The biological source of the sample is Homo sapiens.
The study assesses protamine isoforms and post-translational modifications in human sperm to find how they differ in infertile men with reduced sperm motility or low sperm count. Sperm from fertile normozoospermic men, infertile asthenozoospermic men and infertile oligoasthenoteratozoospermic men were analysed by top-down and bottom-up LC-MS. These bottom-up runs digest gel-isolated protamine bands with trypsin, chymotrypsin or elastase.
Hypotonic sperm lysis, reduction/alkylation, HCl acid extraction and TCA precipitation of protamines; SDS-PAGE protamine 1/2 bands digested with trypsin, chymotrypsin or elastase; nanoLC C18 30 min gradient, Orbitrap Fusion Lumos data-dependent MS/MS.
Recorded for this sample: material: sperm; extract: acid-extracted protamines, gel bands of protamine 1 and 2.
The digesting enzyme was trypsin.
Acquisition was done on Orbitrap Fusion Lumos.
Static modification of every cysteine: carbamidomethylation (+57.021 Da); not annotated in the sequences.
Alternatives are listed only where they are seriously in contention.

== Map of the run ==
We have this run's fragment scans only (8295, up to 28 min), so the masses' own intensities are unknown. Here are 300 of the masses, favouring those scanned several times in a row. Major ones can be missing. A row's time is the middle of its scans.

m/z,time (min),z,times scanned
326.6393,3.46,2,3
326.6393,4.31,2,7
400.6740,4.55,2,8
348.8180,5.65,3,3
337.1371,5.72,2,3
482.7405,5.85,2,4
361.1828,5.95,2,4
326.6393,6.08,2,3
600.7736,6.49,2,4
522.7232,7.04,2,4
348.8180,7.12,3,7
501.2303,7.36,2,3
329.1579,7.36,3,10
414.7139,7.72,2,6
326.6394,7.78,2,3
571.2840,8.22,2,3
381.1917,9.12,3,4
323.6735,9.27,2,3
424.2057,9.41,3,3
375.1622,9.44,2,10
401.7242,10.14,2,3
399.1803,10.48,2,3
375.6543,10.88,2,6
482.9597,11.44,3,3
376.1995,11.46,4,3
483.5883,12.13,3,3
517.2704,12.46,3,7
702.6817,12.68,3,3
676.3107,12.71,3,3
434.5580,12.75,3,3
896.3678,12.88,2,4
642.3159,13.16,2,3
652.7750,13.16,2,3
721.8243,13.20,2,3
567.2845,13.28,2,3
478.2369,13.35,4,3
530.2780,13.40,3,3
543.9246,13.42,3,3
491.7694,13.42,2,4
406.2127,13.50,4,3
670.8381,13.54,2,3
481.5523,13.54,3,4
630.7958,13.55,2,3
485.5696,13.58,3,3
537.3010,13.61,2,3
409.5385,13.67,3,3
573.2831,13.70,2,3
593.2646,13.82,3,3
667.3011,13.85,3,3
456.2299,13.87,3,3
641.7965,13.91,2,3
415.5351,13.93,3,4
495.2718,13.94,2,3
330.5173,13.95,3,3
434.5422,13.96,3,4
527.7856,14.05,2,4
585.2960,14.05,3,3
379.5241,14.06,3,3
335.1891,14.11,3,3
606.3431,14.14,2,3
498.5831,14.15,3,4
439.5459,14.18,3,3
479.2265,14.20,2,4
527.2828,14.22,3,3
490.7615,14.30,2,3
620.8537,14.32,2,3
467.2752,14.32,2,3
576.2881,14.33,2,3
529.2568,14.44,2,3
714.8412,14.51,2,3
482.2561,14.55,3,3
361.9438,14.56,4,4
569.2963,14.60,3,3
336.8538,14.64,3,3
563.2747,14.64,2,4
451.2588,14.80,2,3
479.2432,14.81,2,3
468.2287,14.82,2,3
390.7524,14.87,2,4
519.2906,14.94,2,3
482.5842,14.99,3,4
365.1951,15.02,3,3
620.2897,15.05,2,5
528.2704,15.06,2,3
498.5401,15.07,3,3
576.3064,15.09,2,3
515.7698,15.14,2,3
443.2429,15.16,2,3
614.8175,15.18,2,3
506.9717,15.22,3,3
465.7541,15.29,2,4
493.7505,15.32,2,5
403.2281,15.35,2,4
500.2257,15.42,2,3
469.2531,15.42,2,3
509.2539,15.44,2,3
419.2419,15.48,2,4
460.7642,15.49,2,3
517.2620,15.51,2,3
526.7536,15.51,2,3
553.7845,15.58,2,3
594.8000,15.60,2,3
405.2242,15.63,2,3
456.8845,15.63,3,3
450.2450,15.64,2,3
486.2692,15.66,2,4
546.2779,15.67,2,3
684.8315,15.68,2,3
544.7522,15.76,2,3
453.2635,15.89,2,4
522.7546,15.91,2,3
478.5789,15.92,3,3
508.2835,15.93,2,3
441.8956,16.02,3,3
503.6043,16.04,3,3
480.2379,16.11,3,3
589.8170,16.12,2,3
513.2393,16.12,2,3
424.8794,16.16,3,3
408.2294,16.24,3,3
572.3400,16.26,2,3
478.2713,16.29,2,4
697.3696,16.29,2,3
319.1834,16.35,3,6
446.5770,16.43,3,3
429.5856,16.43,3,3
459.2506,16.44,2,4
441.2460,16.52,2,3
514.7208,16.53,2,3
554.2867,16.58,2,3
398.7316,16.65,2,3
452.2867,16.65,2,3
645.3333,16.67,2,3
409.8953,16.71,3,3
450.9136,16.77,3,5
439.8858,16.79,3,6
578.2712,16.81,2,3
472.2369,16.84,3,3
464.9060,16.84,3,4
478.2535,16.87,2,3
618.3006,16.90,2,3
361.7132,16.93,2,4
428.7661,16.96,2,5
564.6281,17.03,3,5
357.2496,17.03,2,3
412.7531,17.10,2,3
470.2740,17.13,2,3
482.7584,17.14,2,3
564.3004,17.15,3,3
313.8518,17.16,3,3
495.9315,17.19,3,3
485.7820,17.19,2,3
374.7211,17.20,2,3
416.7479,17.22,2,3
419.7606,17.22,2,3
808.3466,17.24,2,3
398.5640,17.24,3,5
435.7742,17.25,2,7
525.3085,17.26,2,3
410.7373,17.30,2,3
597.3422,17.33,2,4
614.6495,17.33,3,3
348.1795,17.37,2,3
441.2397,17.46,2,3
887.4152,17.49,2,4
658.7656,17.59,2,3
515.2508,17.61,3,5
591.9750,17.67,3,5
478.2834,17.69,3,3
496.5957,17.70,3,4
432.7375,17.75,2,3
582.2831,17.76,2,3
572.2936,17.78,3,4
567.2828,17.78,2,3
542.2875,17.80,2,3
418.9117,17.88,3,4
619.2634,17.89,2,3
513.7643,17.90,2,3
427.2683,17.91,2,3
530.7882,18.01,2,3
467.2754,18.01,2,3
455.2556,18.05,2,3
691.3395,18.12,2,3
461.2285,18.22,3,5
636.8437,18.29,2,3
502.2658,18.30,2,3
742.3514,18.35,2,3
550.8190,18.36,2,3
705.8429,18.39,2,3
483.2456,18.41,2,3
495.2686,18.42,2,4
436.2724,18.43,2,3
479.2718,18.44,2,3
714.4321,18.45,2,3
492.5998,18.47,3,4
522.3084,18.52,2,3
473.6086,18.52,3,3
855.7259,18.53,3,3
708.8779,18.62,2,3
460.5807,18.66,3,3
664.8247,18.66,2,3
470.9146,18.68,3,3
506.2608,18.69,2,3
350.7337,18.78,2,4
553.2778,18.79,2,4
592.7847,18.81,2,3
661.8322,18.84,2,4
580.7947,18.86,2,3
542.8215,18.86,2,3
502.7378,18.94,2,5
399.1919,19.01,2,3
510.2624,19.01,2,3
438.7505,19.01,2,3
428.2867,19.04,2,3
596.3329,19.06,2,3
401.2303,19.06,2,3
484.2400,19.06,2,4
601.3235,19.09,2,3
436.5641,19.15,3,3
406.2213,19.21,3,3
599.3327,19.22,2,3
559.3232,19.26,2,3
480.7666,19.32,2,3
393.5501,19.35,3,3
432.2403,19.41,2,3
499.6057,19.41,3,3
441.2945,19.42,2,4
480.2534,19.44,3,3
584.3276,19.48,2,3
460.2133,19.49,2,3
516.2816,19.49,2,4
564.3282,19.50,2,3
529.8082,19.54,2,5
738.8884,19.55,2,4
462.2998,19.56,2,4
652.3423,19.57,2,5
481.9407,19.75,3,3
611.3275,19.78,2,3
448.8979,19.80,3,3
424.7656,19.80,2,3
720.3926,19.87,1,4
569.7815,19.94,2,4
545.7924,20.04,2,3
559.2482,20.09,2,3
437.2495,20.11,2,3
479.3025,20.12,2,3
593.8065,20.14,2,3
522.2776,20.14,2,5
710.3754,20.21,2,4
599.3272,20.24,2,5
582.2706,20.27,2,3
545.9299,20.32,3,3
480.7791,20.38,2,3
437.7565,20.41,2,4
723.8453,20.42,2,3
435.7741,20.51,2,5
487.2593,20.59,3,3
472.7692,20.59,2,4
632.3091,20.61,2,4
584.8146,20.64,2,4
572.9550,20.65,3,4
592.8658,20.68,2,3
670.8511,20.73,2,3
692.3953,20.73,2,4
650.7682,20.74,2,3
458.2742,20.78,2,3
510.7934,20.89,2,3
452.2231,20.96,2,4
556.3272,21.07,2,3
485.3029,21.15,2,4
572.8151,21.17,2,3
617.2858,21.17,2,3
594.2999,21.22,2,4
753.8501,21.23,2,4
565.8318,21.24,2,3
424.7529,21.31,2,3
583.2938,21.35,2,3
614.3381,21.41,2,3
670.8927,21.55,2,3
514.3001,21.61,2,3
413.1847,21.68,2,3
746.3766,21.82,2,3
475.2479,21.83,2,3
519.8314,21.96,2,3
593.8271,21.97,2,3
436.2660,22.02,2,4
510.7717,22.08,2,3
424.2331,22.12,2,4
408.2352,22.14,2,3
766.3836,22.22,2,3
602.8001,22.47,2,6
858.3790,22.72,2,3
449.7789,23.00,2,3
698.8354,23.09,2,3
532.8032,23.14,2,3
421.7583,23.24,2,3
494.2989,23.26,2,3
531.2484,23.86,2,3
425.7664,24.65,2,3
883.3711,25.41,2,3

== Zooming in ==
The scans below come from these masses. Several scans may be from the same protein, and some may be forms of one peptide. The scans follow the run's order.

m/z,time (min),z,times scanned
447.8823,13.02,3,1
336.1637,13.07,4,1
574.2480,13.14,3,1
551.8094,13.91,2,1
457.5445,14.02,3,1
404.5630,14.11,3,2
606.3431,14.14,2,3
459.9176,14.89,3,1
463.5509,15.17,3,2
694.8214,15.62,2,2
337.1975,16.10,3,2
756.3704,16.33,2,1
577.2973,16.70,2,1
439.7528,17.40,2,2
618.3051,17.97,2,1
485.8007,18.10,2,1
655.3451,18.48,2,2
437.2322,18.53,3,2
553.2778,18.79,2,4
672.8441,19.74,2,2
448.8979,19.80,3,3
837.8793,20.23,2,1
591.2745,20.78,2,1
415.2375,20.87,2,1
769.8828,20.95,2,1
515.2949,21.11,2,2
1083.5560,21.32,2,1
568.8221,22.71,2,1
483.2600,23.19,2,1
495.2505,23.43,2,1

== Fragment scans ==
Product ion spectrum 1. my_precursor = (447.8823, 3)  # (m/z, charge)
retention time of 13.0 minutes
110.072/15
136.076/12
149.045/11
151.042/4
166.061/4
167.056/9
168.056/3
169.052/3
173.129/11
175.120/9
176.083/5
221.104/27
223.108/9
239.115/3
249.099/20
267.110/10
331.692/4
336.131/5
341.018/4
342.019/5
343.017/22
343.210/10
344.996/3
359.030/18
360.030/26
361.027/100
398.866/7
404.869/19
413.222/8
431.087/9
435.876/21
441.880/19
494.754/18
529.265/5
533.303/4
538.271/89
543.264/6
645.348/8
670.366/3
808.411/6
Call: EHSYYYRPAR [99%]
What each peak is: {"538.27": "y8(2+)", "249.10": "b2-18", "441.88": "p-18(3+)", "404.87": "y9(3+)", "494.75": "y7(2+)", "110.07": "immonium H", "136.08": "immonium Y", "267.11": "b2", "343.21": "y3", "175.12": "y1", "413.22": "y6(2+)", "645.35": "y5-17", "808.41": "y6-17", "336.13": "b3-18", "529.27": "y8-18(2+)", "331.69": "y5(2+)", "239.12": "a2"}

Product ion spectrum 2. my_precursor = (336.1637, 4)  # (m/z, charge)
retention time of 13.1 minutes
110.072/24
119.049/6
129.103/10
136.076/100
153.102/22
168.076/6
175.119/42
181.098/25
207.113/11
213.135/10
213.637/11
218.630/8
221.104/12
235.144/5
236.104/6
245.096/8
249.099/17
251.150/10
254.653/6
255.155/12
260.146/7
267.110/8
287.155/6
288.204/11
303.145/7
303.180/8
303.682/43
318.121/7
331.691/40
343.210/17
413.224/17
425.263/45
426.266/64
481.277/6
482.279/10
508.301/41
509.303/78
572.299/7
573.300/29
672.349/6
The same neutral mass as scan 1, in a different charge state and at about the same time. Shared peaks include that scan's b2, y1, y3, y5(2+) and y6(2+).
Call: EHSYYYRPAR [99%]
What each peak is: {"136.08": "immonium Y", "175.12": "y1", "331.69": "y5(2+)", "110.07": "immonium H", "343.21": "y3", "413.22": "y6(2+)", "249.10": "b2-18", "267.11": "b2"}

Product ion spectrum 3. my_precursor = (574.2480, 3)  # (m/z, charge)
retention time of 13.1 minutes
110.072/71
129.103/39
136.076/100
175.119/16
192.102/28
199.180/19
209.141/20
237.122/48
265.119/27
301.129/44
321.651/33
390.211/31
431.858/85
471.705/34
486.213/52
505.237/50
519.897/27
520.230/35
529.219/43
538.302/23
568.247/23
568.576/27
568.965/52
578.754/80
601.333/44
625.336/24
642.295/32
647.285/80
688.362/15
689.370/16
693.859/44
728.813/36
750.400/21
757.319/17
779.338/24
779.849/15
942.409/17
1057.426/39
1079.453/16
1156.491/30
Call: YTYHVDANDHDQSR [99%]
What each peak is: {"136.08": "immonium Y", "431.86": "y11(3+)", "578.75": "y10(2+)", "647.29": "y11(2+)", "110.07": "immonium H", "486.21": "y12(3+)", "505.24": "y4", "237.12": "a2", "301.13": "int. YH", "529.22": "y9(2+)", "1057.43": "y9", "728.81": "y12(2+)", "520.23": "y13(3+) iso1", "471.71": "y8(2+)", "321.65": "y5(2+)", "642.30": "y5", "390.21": "y3", "1156.49": "y10", "265.12": "b2", "568.58": "p-17(3+)", "519.90": "y13(3+)", "779.34": "b6", "568.25": "p-18(3+)", "942.41": "y8", "757.32": "y6", "1079.45": "b9", "175.12": "y1"}

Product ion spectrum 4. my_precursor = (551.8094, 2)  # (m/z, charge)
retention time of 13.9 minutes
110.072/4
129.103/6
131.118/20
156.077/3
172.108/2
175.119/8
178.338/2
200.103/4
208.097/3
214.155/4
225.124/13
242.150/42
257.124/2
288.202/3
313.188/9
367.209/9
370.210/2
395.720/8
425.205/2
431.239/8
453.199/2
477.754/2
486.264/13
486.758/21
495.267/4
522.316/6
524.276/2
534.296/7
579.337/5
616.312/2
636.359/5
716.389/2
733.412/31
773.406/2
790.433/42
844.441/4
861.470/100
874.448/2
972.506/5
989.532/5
Call: IQAGPGGPHLR [99%]
What each peak is: {"861.47": "y9", "242.15": "b2", "790.43": "y8", "733.41": "y7", "486.76": "y10-17(2+)", "225.12": "b2-17", "313.19": "b3", "367.21": "y7(2+)", "175.12": "y1", "395.72": "y8(2+)", "431.24": "y9(2+)", "522.32": "y4", "636.36": "y6", "972.51": "y10-17", "579.34": "y5", "989.53": "y10", "495.27": "y10(2+)", "200.10": "int. QA", "844.44": "y9-17", "214.16": "a2", "110.07": "immonium H", "288.20": "y2", "257.12": "int. QAG", "716.39": "y7-17", "172.11": "int. QA-28", "773.41": "y8-17", "370.21": "b4"}

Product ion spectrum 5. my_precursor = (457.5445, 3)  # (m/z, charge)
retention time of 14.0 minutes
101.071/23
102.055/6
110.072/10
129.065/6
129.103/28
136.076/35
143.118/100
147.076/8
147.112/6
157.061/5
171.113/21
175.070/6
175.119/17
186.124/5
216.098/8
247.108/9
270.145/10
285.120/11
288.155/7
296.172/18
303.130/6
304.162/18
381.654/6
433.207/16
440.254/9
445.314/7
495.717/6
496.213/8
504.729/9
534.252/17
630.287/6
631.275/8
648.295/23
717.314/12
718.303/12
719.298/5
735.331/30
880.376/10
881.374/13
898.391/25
Call: GISSQYSNTEER [99%]
What each peak is: {"143.12": "a2", "136.08": "immonium Y", "735.33": "y6", "898.39": "y7", "101.07": "immonium Q", "648.30": "y5", "171.11": "b2", "304.16": "y2", "175.12": "y1", "534.25": "y4", "433.21": "y3", "717.31": "y6-18", "718.30": "y6-17", "285.12": "int. SSQ-18", "880.38": "y7-18", "270.15": "int. ISS-18", "504.73": "y8-18(2+)", "216.10": "int. SQ", "631.28": "y5-17", "147.08": "int. SS-28", "288.16": "int. ISS", "102.06": "immonium E", "630.29": "y5-18", "175.07": "int. SS", "303.13": "int. SSQ", "157.06": "int. SS-18"}

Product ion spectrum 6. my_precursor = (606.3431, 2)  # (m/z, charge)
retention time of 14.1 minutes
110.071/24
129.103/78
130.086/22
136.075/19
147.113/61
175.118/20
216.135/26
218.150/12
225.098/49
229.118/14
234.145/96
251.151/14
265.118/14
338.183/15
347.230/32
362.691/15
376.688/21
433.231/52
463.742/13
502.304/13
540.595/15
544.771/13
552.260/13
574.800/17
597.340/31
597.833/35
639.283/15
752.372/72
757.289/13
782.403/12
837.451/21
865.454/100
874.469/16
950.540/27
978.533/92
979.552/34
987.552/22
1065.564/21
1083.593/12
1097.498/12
Call: RHEESILLSK [98%]
What each peak is: {"865.45": "b7", "234.15": "y2", "978.53": "b8", "129.10": "y1-18", "752.37": "b6", "147.11": "y1", "433.23": "b7(2+)", "597.83": "p-17(2+)", "347.23": "y3", "597.34": "p-18(2+)", "950.54": "a8", "216.14": "y2-18", "110.07": "immonium H", "130.09": "y1-17", "1065.56": "b9", "376.69": "b6(2+)", "639.28": "b5", "552.26": "b4"}

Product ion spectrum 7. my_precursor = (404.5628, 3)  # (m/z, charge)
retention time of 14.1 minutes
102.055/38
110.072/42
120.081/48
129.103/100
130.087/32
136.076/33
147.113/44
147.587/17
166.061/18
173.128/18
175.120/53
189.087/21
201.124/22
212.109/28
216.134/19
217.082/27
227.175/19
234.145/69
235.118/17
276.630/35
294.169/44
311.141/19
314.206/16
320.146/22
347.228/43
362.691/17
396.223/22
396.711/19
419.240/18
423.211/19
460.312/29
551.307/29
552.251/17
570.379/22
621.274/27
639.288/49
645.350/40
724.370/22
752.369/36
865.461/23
The same neutral mass as scan 6, at another charge and at about the same time. The peaks in common include scan 6's b4, b5, b6, b7, y1, y2 and y3.
Call: RHEESILLSK [99%]
What each peak is: {"129.10": "y1-18", "234.15": "y2", "639.29": "b5", "147.11": "y1", "294.17": "b2", "347.23": "y3", "110.07": "immonium H", "102.06": "immonium E", "752.37": "b6", "276.63": "b4(2+)", "130.09": "y1-17", "460.31": "y4", "212.11": "b3(2+)", "621.27": "b5-18", "217.08": "int. ES", "865.46": "b7", "320.15": "b5(2+)", "201.12": "int. SI", "724.37": "a6", "189.09": "int. ES-28", "423.21": "b3", "216.13": "y2-18", "311.14": "b5-18(2+)", "227.18": "int. IL", "173.13": "int. SI-28", "147.59": "b2(2+)", "552.25": "b4", "314.21": "int. SIL"}

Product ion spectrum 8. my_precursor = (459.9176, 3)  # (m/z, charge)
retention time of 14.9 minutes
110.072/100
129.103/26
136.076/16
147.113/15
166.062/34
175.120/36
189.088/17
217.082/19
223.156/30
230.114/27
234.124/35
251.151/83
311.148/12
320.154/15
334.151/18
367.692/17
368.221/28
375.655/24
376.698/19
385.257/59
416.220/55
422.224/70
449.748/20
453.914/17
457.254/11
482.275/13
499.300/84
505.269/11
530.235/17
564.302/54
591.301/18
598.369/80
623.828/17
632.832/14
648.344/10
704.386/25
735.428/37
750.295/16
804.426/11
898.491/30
Call: LHTQYHVNPLR [99%]
What each peak is: {"110.07": "immonium H", "499.30": "y4", "251.15": "b2", "598.37": "y5", "422.22": "y10(3+)", "385.26": "y3", "564.30": "y9(2+)", "735.43": "y6", "175.12": "y1", "898.49": "y7", "223.16": "a2", "368.22": "y6(2+)", "230.11": "int. TQ", "449.75": "y7(2+)", "530.24": "int. HTQY", "453.91": "p-18(3+)", "623.83": "y10-18(2+)", "136.08": "immonium Y", "632.83": "y10(2+)", "482.28": "y4-17", "505.27": "y8-17(2+)"}

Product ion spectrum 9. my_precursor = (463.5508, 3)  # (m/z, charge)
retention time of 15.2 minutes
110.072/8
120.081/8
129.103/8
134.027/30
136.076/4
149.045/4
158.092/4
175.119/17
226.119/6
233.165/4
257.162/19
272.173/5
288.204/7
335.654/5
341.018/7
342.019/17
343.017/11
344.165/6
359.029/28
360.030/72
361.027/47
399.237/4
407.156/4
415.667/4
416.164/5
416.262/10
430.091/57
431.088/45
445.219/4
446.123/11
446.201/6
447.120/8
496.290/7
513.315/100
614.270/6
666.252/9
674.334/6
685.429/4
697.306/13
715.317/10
Call: AGFHSNTCPQLR via the M+1 peak [60%] or AGFHSN(+0.98)TCPQLR [20%] or AGFHSNTCPQ(+0.98)LR [5%]
What each peak is (best match): {"513.32": "y4", "257.16": "y4(2+)", "175.12": "y1", "697.31": "b7-18", "416.26": "y3", "715.32": "b7", "120.08": "immonium F", "110.07": "immonium H", "288.20": "y2", "496.29": "y4-17", "614.27": "b6", "399.24": "y3-17", "158.09": "y1-17"}

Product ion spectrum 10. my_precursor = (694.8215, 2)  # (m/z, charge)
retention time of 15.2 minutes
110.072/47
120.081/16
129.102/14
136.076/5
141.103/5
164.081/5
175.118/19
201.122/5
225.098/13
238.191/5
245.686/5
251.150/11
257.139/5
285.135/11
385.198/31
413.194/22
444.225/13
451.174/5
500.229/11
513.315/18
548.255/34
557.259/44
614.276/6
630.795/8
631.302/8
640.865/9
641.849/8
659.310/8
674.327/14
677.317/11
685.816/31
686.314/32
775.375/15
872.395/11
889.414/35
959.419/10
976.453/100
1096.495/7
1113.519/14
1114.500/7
Call: AGFHSNTCPQ(+0.98)LR [90%]
What each peak is: {"976.45": "y8", "110.07": "immonium H", "557.26": "y9(2+)", "889.41": "y7", "548.26": "y9-18(2+)", "686.31": "p-17(2+)", "385.20": "a4", "685.82": "p-18(2+)", "413.19": "b4", "175.12": "y1", "120.08": "immonium F", "775.38": "y6", "1113.52": "y9", "674.33": "y5", "225.10": "int. HS", "285.14": "int. FH", "500.23": "b5", "872.40": "y7-17", "959.42": "y8-17", "631.30": "y10(2+) iso1", "659.31": "y11(2+)", "630.80": "y10(2+)", "1096.50": "y9-17", "614.28": "b6", "257.14": "int. FH-28"}

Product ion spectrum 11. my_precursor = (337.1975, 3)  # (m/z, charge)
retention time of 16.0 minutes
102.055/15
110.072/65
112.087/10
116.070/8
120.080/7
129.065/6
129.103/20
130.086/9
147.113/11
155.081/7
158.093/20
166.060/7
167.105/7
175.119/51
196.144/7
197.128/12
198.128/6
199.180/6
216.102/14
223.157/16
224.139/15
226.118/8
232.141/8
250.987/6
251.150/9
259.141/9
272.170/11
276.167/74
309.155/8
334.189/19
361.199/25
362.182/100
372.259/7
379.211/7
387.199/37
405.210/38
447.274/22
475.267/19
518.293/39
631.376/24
Call: QIHILETR [99%]
What each peak is: {"362.18": "b3-17", "276.17": "y2", "110.07": "immonium H", "175.12": "y1", "518.29": "y4", "405.21": "y3", "387.20": "y3-18", "361.20": "b3-18", "631.38": "y5", "158.09": "y1-17", "475.27": "b4-17", "223.16": "int. IH-28", "224.14": "b2-18", "102.06": "immonium E", "112.09": "immonium R-17", "251.15": "int. IH", "259.14": "y2-17", "379.21": "b3"}

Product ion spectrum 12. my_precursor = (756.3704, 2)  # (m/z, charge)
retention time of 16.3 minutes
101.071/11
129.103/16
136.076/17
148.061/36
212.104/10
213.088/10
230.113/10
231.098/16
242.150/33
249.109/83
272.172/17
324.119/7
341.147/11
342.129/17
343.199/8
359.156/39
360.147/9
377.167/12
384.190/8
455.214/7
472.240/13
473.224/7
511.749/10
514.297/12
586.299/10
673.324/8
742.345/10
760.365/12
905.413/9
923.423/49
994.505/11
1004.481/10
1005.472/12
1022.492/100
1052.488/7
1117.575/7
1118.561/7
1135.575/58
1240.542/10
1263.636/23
Call: KQGGSQSSYVLQTE [99%]
What each peak is: {"1022.49": "b10", "249.11": "y2", "1135.58": "b11", "923.42": "b9", "359.16": "y3-18", "148.06": "y1", "242.15": "int. LQ", "1263.64": "b12", "136.08": "immonium Y", "231.10": "y2-18", "472.24": "y4-18", "760.37": "b8", "1005.47": "b10-17", "377.17": "y3", "101.07": "immonium Q", "230.11": "int. QT", "742.35": "b8-18", "1004.48": "b10-18", "212.10": "int. QT-18", "586.30": "b6", "511.75": "b10(2+)", "905.41": "b9-18", "343.20": "int. LQT", "673.32": "b7", "473.22": "y4-17", "1117.58": "b11-18"}

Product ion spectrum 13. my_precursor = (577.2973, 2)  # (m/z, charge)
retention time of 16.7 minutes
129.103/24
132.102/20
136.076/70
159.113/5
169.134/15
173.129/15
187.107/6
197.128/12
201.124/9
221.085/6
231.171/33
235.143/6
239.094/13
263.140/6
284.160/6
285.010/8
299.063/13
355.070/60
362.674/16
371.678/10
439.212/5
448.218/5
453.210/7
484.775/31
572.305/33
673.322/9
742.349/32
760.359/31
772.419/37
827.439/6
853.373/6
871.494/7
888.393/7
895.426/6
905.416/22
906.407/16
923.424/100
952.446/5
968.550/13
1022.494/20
Against scan 12, this peptide measures about 358.15 Da lighter. Shared peaks include that scan's b7, b8, b9 and b10.
Call: KQGGSQSSYVL [75%]
What each peak is: {"923.42": "b9", "136.08": "immonium Y", "231.17": "y2", "742.35": "b8-18", "760.36": "b8", "905.42": "b9-18", "1022.49": "b10", "132.10": "y1", "906.41": "b9-17", "371.68": "b8-18(2+)", "673.32": "b7", "453.21": "b9-18(2+)", "263.14": "int. YV", "895.43": "a9", "235.14": "int. YV-28"}

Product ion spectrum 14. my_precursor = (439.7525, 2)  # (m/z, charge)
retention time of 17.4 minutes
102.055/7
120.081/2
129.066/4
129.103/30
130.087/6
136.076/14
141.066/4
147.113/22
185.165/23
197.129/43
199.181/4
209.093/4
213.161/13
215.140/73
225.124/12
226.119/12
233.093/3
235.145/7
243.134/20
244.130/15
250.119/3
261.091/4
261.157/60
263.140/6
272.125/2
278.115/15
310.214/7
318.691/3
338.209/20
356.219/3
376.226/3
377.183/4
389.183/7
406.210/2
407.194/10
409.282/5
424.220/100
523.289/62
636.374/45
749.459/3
Call: ELLVYNK [99%]
What each peak is: {"424.22": "y3", "215.14": "a2", "523.29": "y4", "261.16": "y2", "636.37": "y5", "129.10": "y1-18", "185.17": "int. LV-28", "147.11": "y1", "243.13": "b2", "338.21": "b3-18", "244.13": "y2-17", "278.12": "int. YN", "136.08": "immonium Y", "213.16": "int. LV", "225.12": "b2-18", "407.19": "y3-17", "102.06": "a1", "235.15": "int. VY-28", "263.14": "int. VY", "130.09": "y1-17", "377.18": "int. VYN", "250.12": "int. YN-28", "749.46": "y6", "356.22": "b3", "318.69": "y5(2+)", "376.23": "int. LVY", "406.21": "y3-18"}

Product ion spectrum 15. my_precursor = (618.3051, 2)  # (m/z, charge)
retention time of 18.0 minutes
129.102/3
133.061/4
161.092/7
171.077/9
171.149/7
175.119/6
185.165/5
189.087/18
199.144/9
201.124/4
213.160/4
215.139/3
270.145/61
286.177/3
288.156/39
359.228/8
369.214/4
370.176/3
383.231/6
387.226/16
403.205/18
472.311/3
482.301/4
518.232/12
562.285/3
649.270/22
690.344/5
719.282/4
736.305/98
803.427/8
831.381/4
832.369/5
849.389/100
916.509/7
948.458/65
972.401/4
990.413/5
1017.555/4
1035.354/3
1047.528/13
Call: TSVVLSMDNNR [99%]
What each peak is: {"849.39": "y7", "736.31": "y6", "948.46": "y8", "270.15": "b3-18", "288.16": "b3", "649.27": "y5", "189.09": "b2", "403.21": "y3", "387.23": "b4", "1047.53": "y9", "518.23": "y4", "199.14": "int. VV", "171.08": "b2-18", "359.23": "a4", "171.15": "int. VV-28", "161.09": "a2", "175.12": "y1", "832.37": "y7-17", "185.17": "int. VL-28", "831.38": "y7-18", "213.16": "int. VL", "369.21": "b4-18", "719.28": "y6-17", "482.30": "b5-18", "201.12": "int. LS", "286.18": "int. SVV"}

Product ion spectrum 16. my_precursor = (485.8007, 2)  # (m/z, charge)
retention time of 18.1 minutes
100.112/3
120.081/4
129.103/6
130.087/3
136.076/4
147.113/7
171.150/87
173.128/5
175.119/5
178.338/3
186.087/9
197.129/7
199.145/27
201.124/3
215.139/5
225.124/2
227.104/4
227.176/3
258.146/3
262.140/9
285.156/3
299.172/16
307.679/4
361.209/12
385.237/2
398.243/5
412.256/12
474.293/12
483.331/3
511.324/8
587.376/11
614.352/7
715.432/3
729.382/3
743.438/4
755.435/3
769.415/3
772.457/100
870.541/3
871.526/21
Call: VVGQILVDK [99%]
What each peak is: {"772.46": "y7", "171.15": "a2", "199.15": "b2", "871.53": "y8", "299.17": "int. GQI", "361.21": "y3", "474.29": "y4", "412.26": "int. GQIL", "587.38": "y5", "186.09": "int. GQ", "262.14": "y2", "147.11": "y1", "129.10": "y1-18", "398.24": "int. VGQI", "755.44": "y7-17", "285.16": "int. VGQ", "715.43": "y6", "130.09": "y1-17", "227.18": "int. IL"}

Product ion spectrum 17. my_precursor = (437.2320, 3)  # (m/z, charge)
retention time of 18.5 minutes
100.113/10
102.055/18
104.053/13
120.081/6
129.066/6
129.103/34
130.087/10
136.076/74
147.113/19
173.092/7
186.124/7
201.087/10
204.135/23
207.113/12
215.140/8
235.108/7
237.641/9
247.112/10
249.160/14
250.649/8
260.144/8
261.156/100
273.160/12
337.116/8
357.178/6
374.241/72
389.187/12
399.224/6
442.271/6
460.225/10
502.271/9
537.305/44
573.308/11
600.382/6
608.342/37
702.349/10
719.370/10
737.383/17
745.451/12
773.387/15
Call: MKEIAEAYLGGK [99%]
What each peak is: {"261.16": "y3", "136.08": "immonium Y", "374.24": "y4", "537.31": "y5", "608.34": "y6", "129.10": "y1-18", "204.14": "y2", "147.11": "y1", "102.06": "immonium E", "737.38": "y7", "773.39": "b7", "104.05": "immonium M", "389.19": "b3", "207.11": "int. AY-28", "573.31": "b5", "201.09": "int. AE", "130.09": "y1-17", "702.35": "b6", "719.37": "y7-18", "502.27": "b4", "260.14": "b2", "186.12": "y2-18", "235.11": "int. AY", "173.09": "int. AE-28", "442.27": "int. KEIA"}

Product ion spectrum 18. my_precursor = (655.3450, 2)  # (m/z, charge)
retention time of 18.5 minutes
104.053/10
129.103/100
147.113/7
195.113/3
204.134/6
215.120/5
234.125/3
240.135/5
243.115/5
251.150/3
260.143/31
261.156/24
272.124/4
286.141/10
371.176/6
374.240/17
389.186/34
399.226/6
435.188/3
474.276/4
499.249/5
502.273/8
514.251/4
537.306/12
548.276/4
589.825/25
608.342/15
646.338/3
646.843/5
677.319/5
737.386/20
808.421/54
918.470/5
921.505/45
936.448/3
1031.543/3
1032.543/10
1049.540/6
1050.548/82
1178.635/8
The same neutral mass as scan 17, in a different charge state and at about the same time. The peaks in common include scan 17's b4, y1, y2, y3, y4, y5, y6 and y7.
Call: MKEIAEAYLGGK [99%]
What each peak is: {"129.10": "y1-18", "1050.55": "y10", "808.42": "y8", "921.51": "y9", "389.19": "b3", "260.14": "b2", "589.83": "y11(2+)", "261.16": "y3", "737.39": "y7", "374.24": "y4", "608.34": "y6", "537.31": "y5", "104.05": "immonium M", "1032.54": "y10-18", "502.27": "b4", "1178.64": "y11", "147.11": "y1", "371.18": "b3-18", "1049.54": "b9", "204.13": "y2", "646.84": "p-18(2+) iso1", "243.12": "b2-17", "474.28": "a4", "272.12": "int. AEA", "936.45": "b8", "646.34": "p-18(2+)", "435.19": "int. AEAY"}

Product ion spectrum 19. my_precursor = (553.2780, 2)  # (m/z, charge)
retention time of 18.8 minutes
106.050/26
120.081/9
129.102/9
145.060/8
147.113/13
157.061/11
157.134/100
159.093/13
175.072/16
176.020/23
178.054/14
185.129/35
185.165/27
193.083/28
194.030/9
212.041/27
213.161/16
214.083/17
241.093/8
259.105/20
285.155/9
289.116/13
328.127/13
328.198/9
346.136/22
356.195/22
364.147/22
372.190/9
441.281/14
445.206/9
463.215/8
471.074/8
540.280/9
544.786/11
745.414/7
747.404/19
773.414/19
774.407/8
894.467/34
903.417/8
Call: no confident match

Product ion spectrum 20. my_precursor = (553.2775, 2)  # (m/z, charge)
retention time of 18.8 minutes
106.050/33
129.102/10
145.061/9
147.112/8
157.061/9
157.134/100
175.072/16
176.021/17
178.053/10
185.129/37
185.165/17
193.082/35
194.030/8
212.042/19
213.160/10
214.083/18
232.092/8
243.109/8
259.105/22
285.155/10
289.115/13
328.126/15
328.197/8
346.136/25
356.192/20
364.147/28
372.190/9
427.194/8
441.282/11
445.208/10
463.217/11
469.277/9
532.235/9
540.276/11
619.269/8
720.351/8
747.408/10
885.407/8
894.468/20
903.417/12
Call: AIGGGLSSVGGGSS [99%]
What each peak is: {"157.13": "a2", "185.13": "b2", "193.08": "y2", "106.05": "y1", "364.15": "y5", "346.14": "y5-18", "259.11": "int. GGGS", "356.19": "b5", "175.07": "y2-18", "289.12": "y4-18", "903.42": "y12-18", "441.28": "a6", "463.22": "y6", "285.16": "int. IGGG", "445.21": "y6-18", "532.24": "y7-18", "145.06": "int. GS", "469.28": "b6", "232.09": "y3-18", "328.20": "a5", "619.27": "y8-18"}

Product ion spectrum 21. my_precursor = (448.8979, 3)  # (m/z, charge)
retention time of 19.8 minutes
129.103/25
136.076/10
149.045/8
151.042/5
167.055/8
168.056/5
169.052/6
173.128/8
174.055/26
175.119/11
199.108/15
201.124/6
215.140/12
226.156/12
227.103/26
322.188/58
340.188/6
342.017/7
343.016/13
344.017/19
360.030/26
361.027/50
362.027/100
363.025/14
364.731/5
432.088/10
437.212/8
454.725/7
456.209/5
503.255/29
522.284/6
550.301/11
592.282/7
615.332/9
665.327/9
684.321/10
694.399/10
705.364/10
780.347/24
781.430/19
Call: PEIPKDDLDFR [99%]
What each peak is: {"322.19": "y2", "503.26": "y8(2+)", "227.10": "b2", "780.35": "y6", "199.11": "a2", "550.30": "y4", "175.12": "y1", "684.32": "int. PKDDLD", "665.33": "y5", "437.21": "y3", "454.73": "y7(2+)", "340.19": "b3", "456.21": "int. PKDD"}

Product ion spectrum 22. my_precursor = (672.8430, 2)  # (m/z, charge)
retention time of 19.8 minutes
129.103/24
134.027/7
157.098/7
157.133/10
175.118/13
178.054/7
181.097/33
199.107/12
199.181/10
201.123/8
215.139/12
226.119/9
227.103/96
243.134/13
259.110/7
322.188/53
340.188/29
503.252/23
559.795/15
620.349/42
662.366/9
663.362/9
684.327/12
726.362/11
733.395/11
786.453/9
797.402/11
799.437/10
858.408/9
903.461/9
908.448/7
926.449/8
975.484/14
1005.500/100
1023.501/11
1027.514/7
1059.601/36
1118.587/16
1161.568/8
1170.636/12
The same neutral mass as scan 21, at another charge and at about the same time. The peaks in common include that scan's b2, b3, y1, y2 and y8(2+).
Call: PEIPKDDLDFR [99%]
What each peak is: {"1005.50": "y8", "227.10": "b2", "322.19": "y2", "340.19": "b3", "503.25": "y8(2+)", "1118.59": "y9", "559.80": "y9(2+)", "243.13": "int. EI", "175.12": "y1", "215.14": "int. EI-28", "199.11": "a2", "1023.50": "b9", "908.45": "y7"}

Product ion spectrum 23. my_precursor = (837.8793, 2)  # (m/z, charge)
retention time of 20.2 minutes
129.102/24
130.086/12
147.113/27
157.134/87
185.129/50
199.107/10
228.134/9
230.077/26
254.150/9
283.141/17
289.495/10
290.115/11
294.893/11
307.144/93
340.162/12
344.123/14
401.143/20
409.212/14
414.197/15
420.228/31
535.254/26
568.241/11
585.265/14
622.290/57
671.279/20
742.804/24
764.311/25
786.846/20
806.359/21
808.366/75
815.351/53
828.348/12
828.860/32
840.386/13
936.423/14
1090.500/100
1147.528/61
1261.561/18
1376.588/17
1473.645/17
Call: AINDNGPGQWSDICK [99%]
What each peak is: {"1090.50": "y9", "307.14": "y2", "157.13": "a2", "808.37": "y6", "1147.53": "y10", "622.29": "y5", "185.13": "b2", "420.23": "y3", "147.11": "y1", "230.08": "int. ND", "535.25": "y4", "129.10": "y1-18", "671.28": "int. PGQWSD", "401.14": "int. NDNG", "1261.56": "y11", "1376.59": "y12", "283.14": "int. PGQ", "414.20": "b4", "936.42": "y7", "344.12": "int. NDN", "585.27": "b6", "130.09": "y1-17", "340.16": "int. GPGQ", "290.12": "y2-17", "568.24": "b6-17", "228.13": "int. IN"}

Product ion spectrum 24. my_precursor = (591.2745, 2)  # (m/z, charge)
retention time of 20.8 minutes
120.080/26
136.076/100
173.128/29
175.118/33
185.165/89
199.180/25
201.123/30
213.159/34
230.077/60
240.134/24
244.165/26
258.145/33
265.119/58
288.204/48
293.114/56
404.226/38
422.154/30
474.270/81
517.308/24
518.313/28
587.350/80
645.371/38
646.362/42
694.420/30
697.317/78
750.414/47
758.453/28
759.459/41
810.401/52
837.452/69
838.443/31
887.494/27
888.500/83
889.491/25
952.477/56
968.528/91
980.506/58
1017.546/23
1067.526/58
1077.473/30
Call: NDDSYLGELR [99%]
What each peak is: {"136.08": "immonium Y", "474.27": "y4", "587.35": "y5", "837.45": "y7", "230.08": "b2", "952.48": "y8", "288.20": "y2", "750.41": "y6", "175.12": "y1"}

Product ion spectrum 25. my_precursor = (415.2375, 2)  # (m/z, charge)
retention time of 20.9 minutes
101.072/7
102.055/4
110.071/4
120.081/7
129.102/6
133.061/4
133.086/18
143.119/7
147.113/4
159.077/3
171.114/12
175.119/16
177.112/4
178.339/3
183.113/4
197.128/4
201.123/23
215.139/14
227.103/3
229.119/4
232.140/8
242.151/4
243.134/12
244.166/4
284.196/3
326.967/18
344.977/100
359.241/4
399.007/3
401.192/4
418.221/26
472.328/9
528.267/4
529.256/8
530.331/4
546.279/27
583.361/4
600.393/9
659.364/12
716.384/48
Call: LGLQWGR [99%]
What each peak is: {"716.38": "y6", "546.28": "y4", "418.22": "y3", "175.12": "y1", "171.11": "b2", "659.36": "y5", "232.14": "y2", "529.26": "y4-17", "143.12": "a2", "101.07": "immonium Q", "401.19": "y3-17", "528.27": "y4-18", "284.20": "b3"}

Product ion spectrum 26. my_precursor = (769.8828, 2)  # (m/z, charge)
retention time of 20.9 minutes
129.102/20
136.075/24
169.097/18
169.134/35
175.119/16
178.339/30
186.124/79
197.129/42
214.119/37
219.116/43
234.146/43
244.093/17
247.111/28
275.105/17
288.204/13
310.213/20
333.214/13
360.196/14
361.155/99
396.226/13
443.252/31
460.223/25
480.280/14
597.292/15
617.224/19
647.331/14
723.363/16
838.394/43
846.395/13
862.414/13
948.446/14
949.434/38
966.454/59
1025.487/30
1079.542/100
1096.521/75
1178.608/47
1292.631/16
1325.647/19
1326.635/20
Call: NVM(+15.99)VLQDENFVSK [99%]
What each peak is: {"1079.54": "y9", "361.16": "b3", "186.12": "a2", "966.45": "y8", "1178.61": "y10", "234.15": "y2", "219.12": "int. VM(+15.99)-28", "838.39": "y7", "949.43": "y8-17", "214.12": "b2", "247.11": "int. VM(+15.99)", "460.22": "b4", "129.10": "y1-18", "1325.65": "y11", "244.09": "int. QD", "723.36": "y6", "360.20": "int. M(+15.99)VL", "480.28": "y4", "948.45": "y8-18", "333.21": "y3", "396.23": "b4-64"}

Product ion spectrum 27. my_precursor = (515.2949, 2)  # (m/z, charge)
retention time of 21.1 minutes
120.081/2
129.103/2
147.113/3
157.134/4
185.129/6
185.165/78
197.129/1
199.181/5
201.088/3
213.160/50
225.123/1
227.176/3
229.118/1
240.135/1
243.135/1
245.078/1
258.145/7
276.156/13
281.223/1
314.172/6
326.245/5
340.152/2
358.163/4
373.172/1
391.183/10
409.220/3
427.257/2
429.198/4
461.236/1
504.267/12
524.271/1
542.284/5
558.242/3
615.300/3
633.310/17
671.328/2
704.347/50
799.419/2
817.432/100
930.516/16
Call: VLLAELDEK [99%]
What each peak is: {"817.43": "y7", "185.17": "a2", "213.16": "b2", "704.35": "y6", "633.31": "y5", "930.52": "y8", "276.16": "y2", "504.27": "y4", "391.18": "y3", "258.15": "y2-18", "314.17": "int. LAE", "185.13": "int. LA", "326.25": "b3", "199.18": "int. LL-28", "157.13": "int. LA-28", "358.16": "int. ELD", "429.20": "int. AELD", "201.09": "int. AE", "615.30": "y5-18", "227.18": "int. LL", "147.11": "y1", "409.22": "y7(2+)", "129.10": "y1-18", "340.15": "int. ELD-18", "799.42": "y7-18", "427.26": "int. LLAE", "245.08": "int. DE", "373.17": "y3-18", "225.12": "int. EL-18", "243.14": "int. EL", "229.12": "int. LD"}

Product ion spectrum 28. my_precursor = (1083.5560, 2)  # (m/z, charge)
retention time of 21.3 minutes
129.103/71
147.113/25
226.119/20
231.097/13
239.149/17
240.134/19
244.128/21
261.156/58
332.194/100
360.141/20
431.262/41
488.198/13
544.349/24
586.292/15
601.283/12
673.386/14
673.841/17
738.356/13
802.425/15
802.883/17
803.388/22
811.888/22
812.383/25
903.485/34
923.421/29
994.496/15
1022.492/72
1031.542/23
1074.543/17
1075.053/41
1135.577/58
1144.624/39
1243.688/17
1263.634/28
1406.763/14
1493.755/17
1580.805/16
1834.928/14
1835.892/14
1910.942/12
Against scan 12, the neutral mass is about 654.37 Da heavier. The peaks in common include that scan's b6, b9, b10, b11 and b12. Moved by the same mass: scan 12's y1 to 802.43 (y7 here), y2 to 903.49 (y8 here), y3 to 1031.54 (y9 here).
Call: KQGGSQSSYVLQTEELVANK [99%]
What each peak is: {"332.19": "y3", "1022.49": "b10", "129.10": "y1-18", "261.16": "y2", "1135.58": "b11", "1075.05": "p-17(2+)", "431.26": "y4", "1144.62": "y10", "903.49": "y8", "923.42": "b9", "1263.63": "b12", "812.38": "b15(2+) iso1", "147.11": "y1", "544.35": "y5", "1031.54": "y9", "811.89": "b15(2+)", "803.39": "b15-17(2+)", "244.13": "y2-17", "360.14": "int. TEE", "240.13": "b2-17", "673.84": "b13-18(2+)", "802.88": "b15-18(2+)", "1074.54": "p-18(2+)", "239.15": "b2-18", "1243.69": "y11", "1580.81": "y14", "586.29": "b6", "994.50": "a10", "802.43": "y7", "1406.76": "y12", "1834.93": "b17", "1835.89": "y17-17", "673.39": "y6", "231.10": "int. TE", "488.20": "int. QTEE", "738.36": "b14-18(2+)"}

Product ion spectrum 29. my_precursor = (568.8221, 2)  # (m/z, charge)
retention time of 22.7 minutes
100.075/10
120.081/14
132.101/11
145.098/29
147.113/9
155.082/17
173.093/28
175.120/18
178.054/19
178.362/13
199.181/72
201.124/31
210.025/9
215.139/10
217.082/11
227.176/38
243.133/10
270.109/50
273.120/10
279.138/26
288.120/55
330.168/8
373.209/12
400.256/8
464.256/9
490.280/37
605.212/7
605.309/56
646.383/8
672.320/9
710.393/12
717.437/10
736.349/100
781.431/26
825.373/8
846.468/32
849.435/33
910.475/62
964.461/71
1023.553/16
Call: ILEAFVM(+15.99)GLK [99%]
What each peak is: {"199.18": "a2", "910.48": "y8", "227.18": "b2", "781.43": "y7", "1023.55": "y9", "120.08": "immonium F", "710.39": "y6", "717.44": "y7-64", "147.11": "y1", "464.26": "y4", "400.26": "y4-64"}

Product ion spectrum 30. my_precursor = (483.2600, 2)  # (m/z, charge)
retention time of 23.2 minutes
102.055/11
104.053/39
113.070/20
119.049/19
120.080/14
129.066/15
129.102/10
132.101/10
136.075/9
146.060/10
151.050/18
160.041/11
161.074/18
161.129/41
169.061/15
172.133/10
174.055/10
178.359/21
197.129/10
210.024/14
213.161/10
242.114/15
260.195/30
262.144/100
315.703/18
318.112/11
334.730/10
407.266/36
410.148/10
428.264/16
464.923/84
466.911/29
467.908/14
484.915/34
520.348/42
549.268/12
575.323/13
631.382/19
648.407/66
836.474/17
Call: EGMLM(+15.99)KIK [85%]
What each peak is: {"648.41": "y5", "104.05": "immonium M", "260.20": "y2", "631.38": "y5-17", "836.47": "y7", "169.06": "b2-18", "318.11": "b3", "102.06": "a1", "129.10": "y1-18"}

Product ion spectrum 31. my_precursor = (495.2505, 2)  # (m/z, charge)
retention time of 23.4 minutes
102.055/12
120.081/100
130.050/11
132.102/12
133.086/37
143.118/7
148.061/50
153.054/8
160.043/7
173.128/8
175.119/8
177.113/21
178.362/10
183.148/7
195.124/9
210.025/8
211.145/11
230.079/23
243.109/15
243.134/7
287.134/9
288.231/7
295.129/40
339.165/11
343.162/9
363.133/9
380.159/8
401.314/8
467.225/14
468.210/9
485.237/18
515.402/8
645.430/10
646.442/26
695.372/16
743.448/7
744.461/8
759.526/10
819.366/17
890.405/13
Call: QNLEPLFE [95%]
What each peak is: {"120.08": "immonium F", "148.06": "y1", "295.13": "y2", "485.24": "b4", "695.37": "b6", "243.11": "b2", "467.23": "b4-18", "102.06": "immonium E", "211.15": "int. PL", "339.17": "b3-17", "130.05": "y1-18", "468.21": "b4-17", "183.15": "int. PL-28", "243.13": "int. LE"}

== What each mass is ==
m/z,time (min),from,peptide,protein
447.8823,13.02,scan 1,EHSYYYRPAR,CFAP90
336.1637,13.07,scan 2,EHSYYYRPAR,CFAP90
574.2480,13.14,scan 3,YTYHVDANDHDQSR,SEMG1
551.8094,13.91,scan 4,IQAGPGGPHLR,SPATA24
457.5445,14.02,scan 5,GISSQYSNTEER,SEMG1
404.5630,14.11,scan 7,RHEESILLSK,SPATA31F3
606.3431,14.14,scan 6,RHEESILLSK,SPATA31F3
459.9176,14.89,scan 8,LHTQYHVNPLR,CFAP144P1
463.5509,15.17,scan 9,AGFHSNTCPQLR via the M+1 peak (modification uncertain),SPATA24
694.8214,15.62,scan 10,AGFHSNTCPQ(+0.98)LR,SPATA24
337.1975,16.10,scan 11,QIHILETR,CCDC63
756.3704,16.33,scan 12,KQGGSQSSYVLQTE,SEMG1
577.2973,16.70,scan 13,KQGGSQSSYVL (uncertain),"SEMG1, if the peptide is right"
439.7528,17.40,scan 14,ELLVYNK,SEMG1 (or a close relative)
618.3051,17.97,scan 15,TSVVLSMDNNR,"KRT6C (or a close relative), a contaminant"
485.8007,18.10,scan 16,VVGQILVDK,SPATA31E1
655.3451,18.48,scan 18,MKEIAEAYLGGK,HSPA2
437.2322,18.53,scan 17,MKEIAEAYLGGK,HSPA2
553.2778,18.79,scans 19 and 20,AIGGGLSSVGGGSS,"KRT6C (or a close relative), a contaminant"
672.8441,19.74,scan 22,PEIPKDDLDFR,CFAP276
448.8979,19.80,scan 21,PEIPKDDLDFR,CFAP276
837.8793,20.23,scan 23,AINDNGPGQWSDICK,TRIM42
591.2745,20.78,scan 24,NDDSYLGELR,CFAP276
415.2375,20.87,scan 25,LGLQWGR,SPATA31E1
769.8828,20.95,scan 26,NVM(+15.99)VLQDENFVSK,SPATA24 (or a close relative)
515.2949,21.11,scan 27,VLLAELDEK,CCDC63
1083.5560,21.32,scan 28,KQGGSQSSYVLQTEELVANK,SEMG1
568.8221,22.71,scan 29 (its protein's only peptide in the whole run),ILEAFVM(+15.99)GLK,DRC1 (rests on one peptide)
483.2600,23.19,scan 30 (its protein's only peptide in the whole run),EGMLM(+15.99)KIK,FSD1 (rests on one peptide)
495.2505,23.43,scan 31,QNLEPLFE,"KRT6C (or a close relative), a contaminant"

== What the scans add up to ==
- Scans 3, 5, 12, 14 and 28: 5 peptides of Semenogelin-1 (SEMG1, P04279). These scans cover residues 67-80, 154-165, 186-205 and 259-265 of its 462 residues. 1 of the peptides could also come from a close relative. Scan 13 may belong here too.
- Scans 4, 9, 10 and 26: 3 peptides of Isoform 2 of Spermatogenesis-associated protein 24 (SPATA24, Q86W54-2). These scans cover residues 38-50 and 155-177 of its 188 residues. 1 of the peptides could also come from a close relative.
- Scans 11 and 27: 2 peptides of Coiled-coil domain-containing protein 63 (CCDC63, Q8NA47). These scans cover residues 115-123 and 153-160 of its 563 residues.
- Scans 15, 20 and 31: 3 peptides of Keratin, type II cytoskeletal 6C (KRT6C, P48668), a common contaminant. These scans cover residues 208-215, 316-326 and 534-547 of its 564 residues. Each could also come from a close relative.
- Scans 16 and 25: 2 peptides of Spermatogenesis-associated protein 31E1 (SPATA31E1, Q6ZUB1). These scans cover residues 1322-1337 of its 1445 residues.
- Scans 21, 22 and 24: 2 peptides of Cilia- and flagella-associated protein 276 (CFAP276, Q5T5A4). These scans cover residues 15-24 and 65-75 of its 169 residues.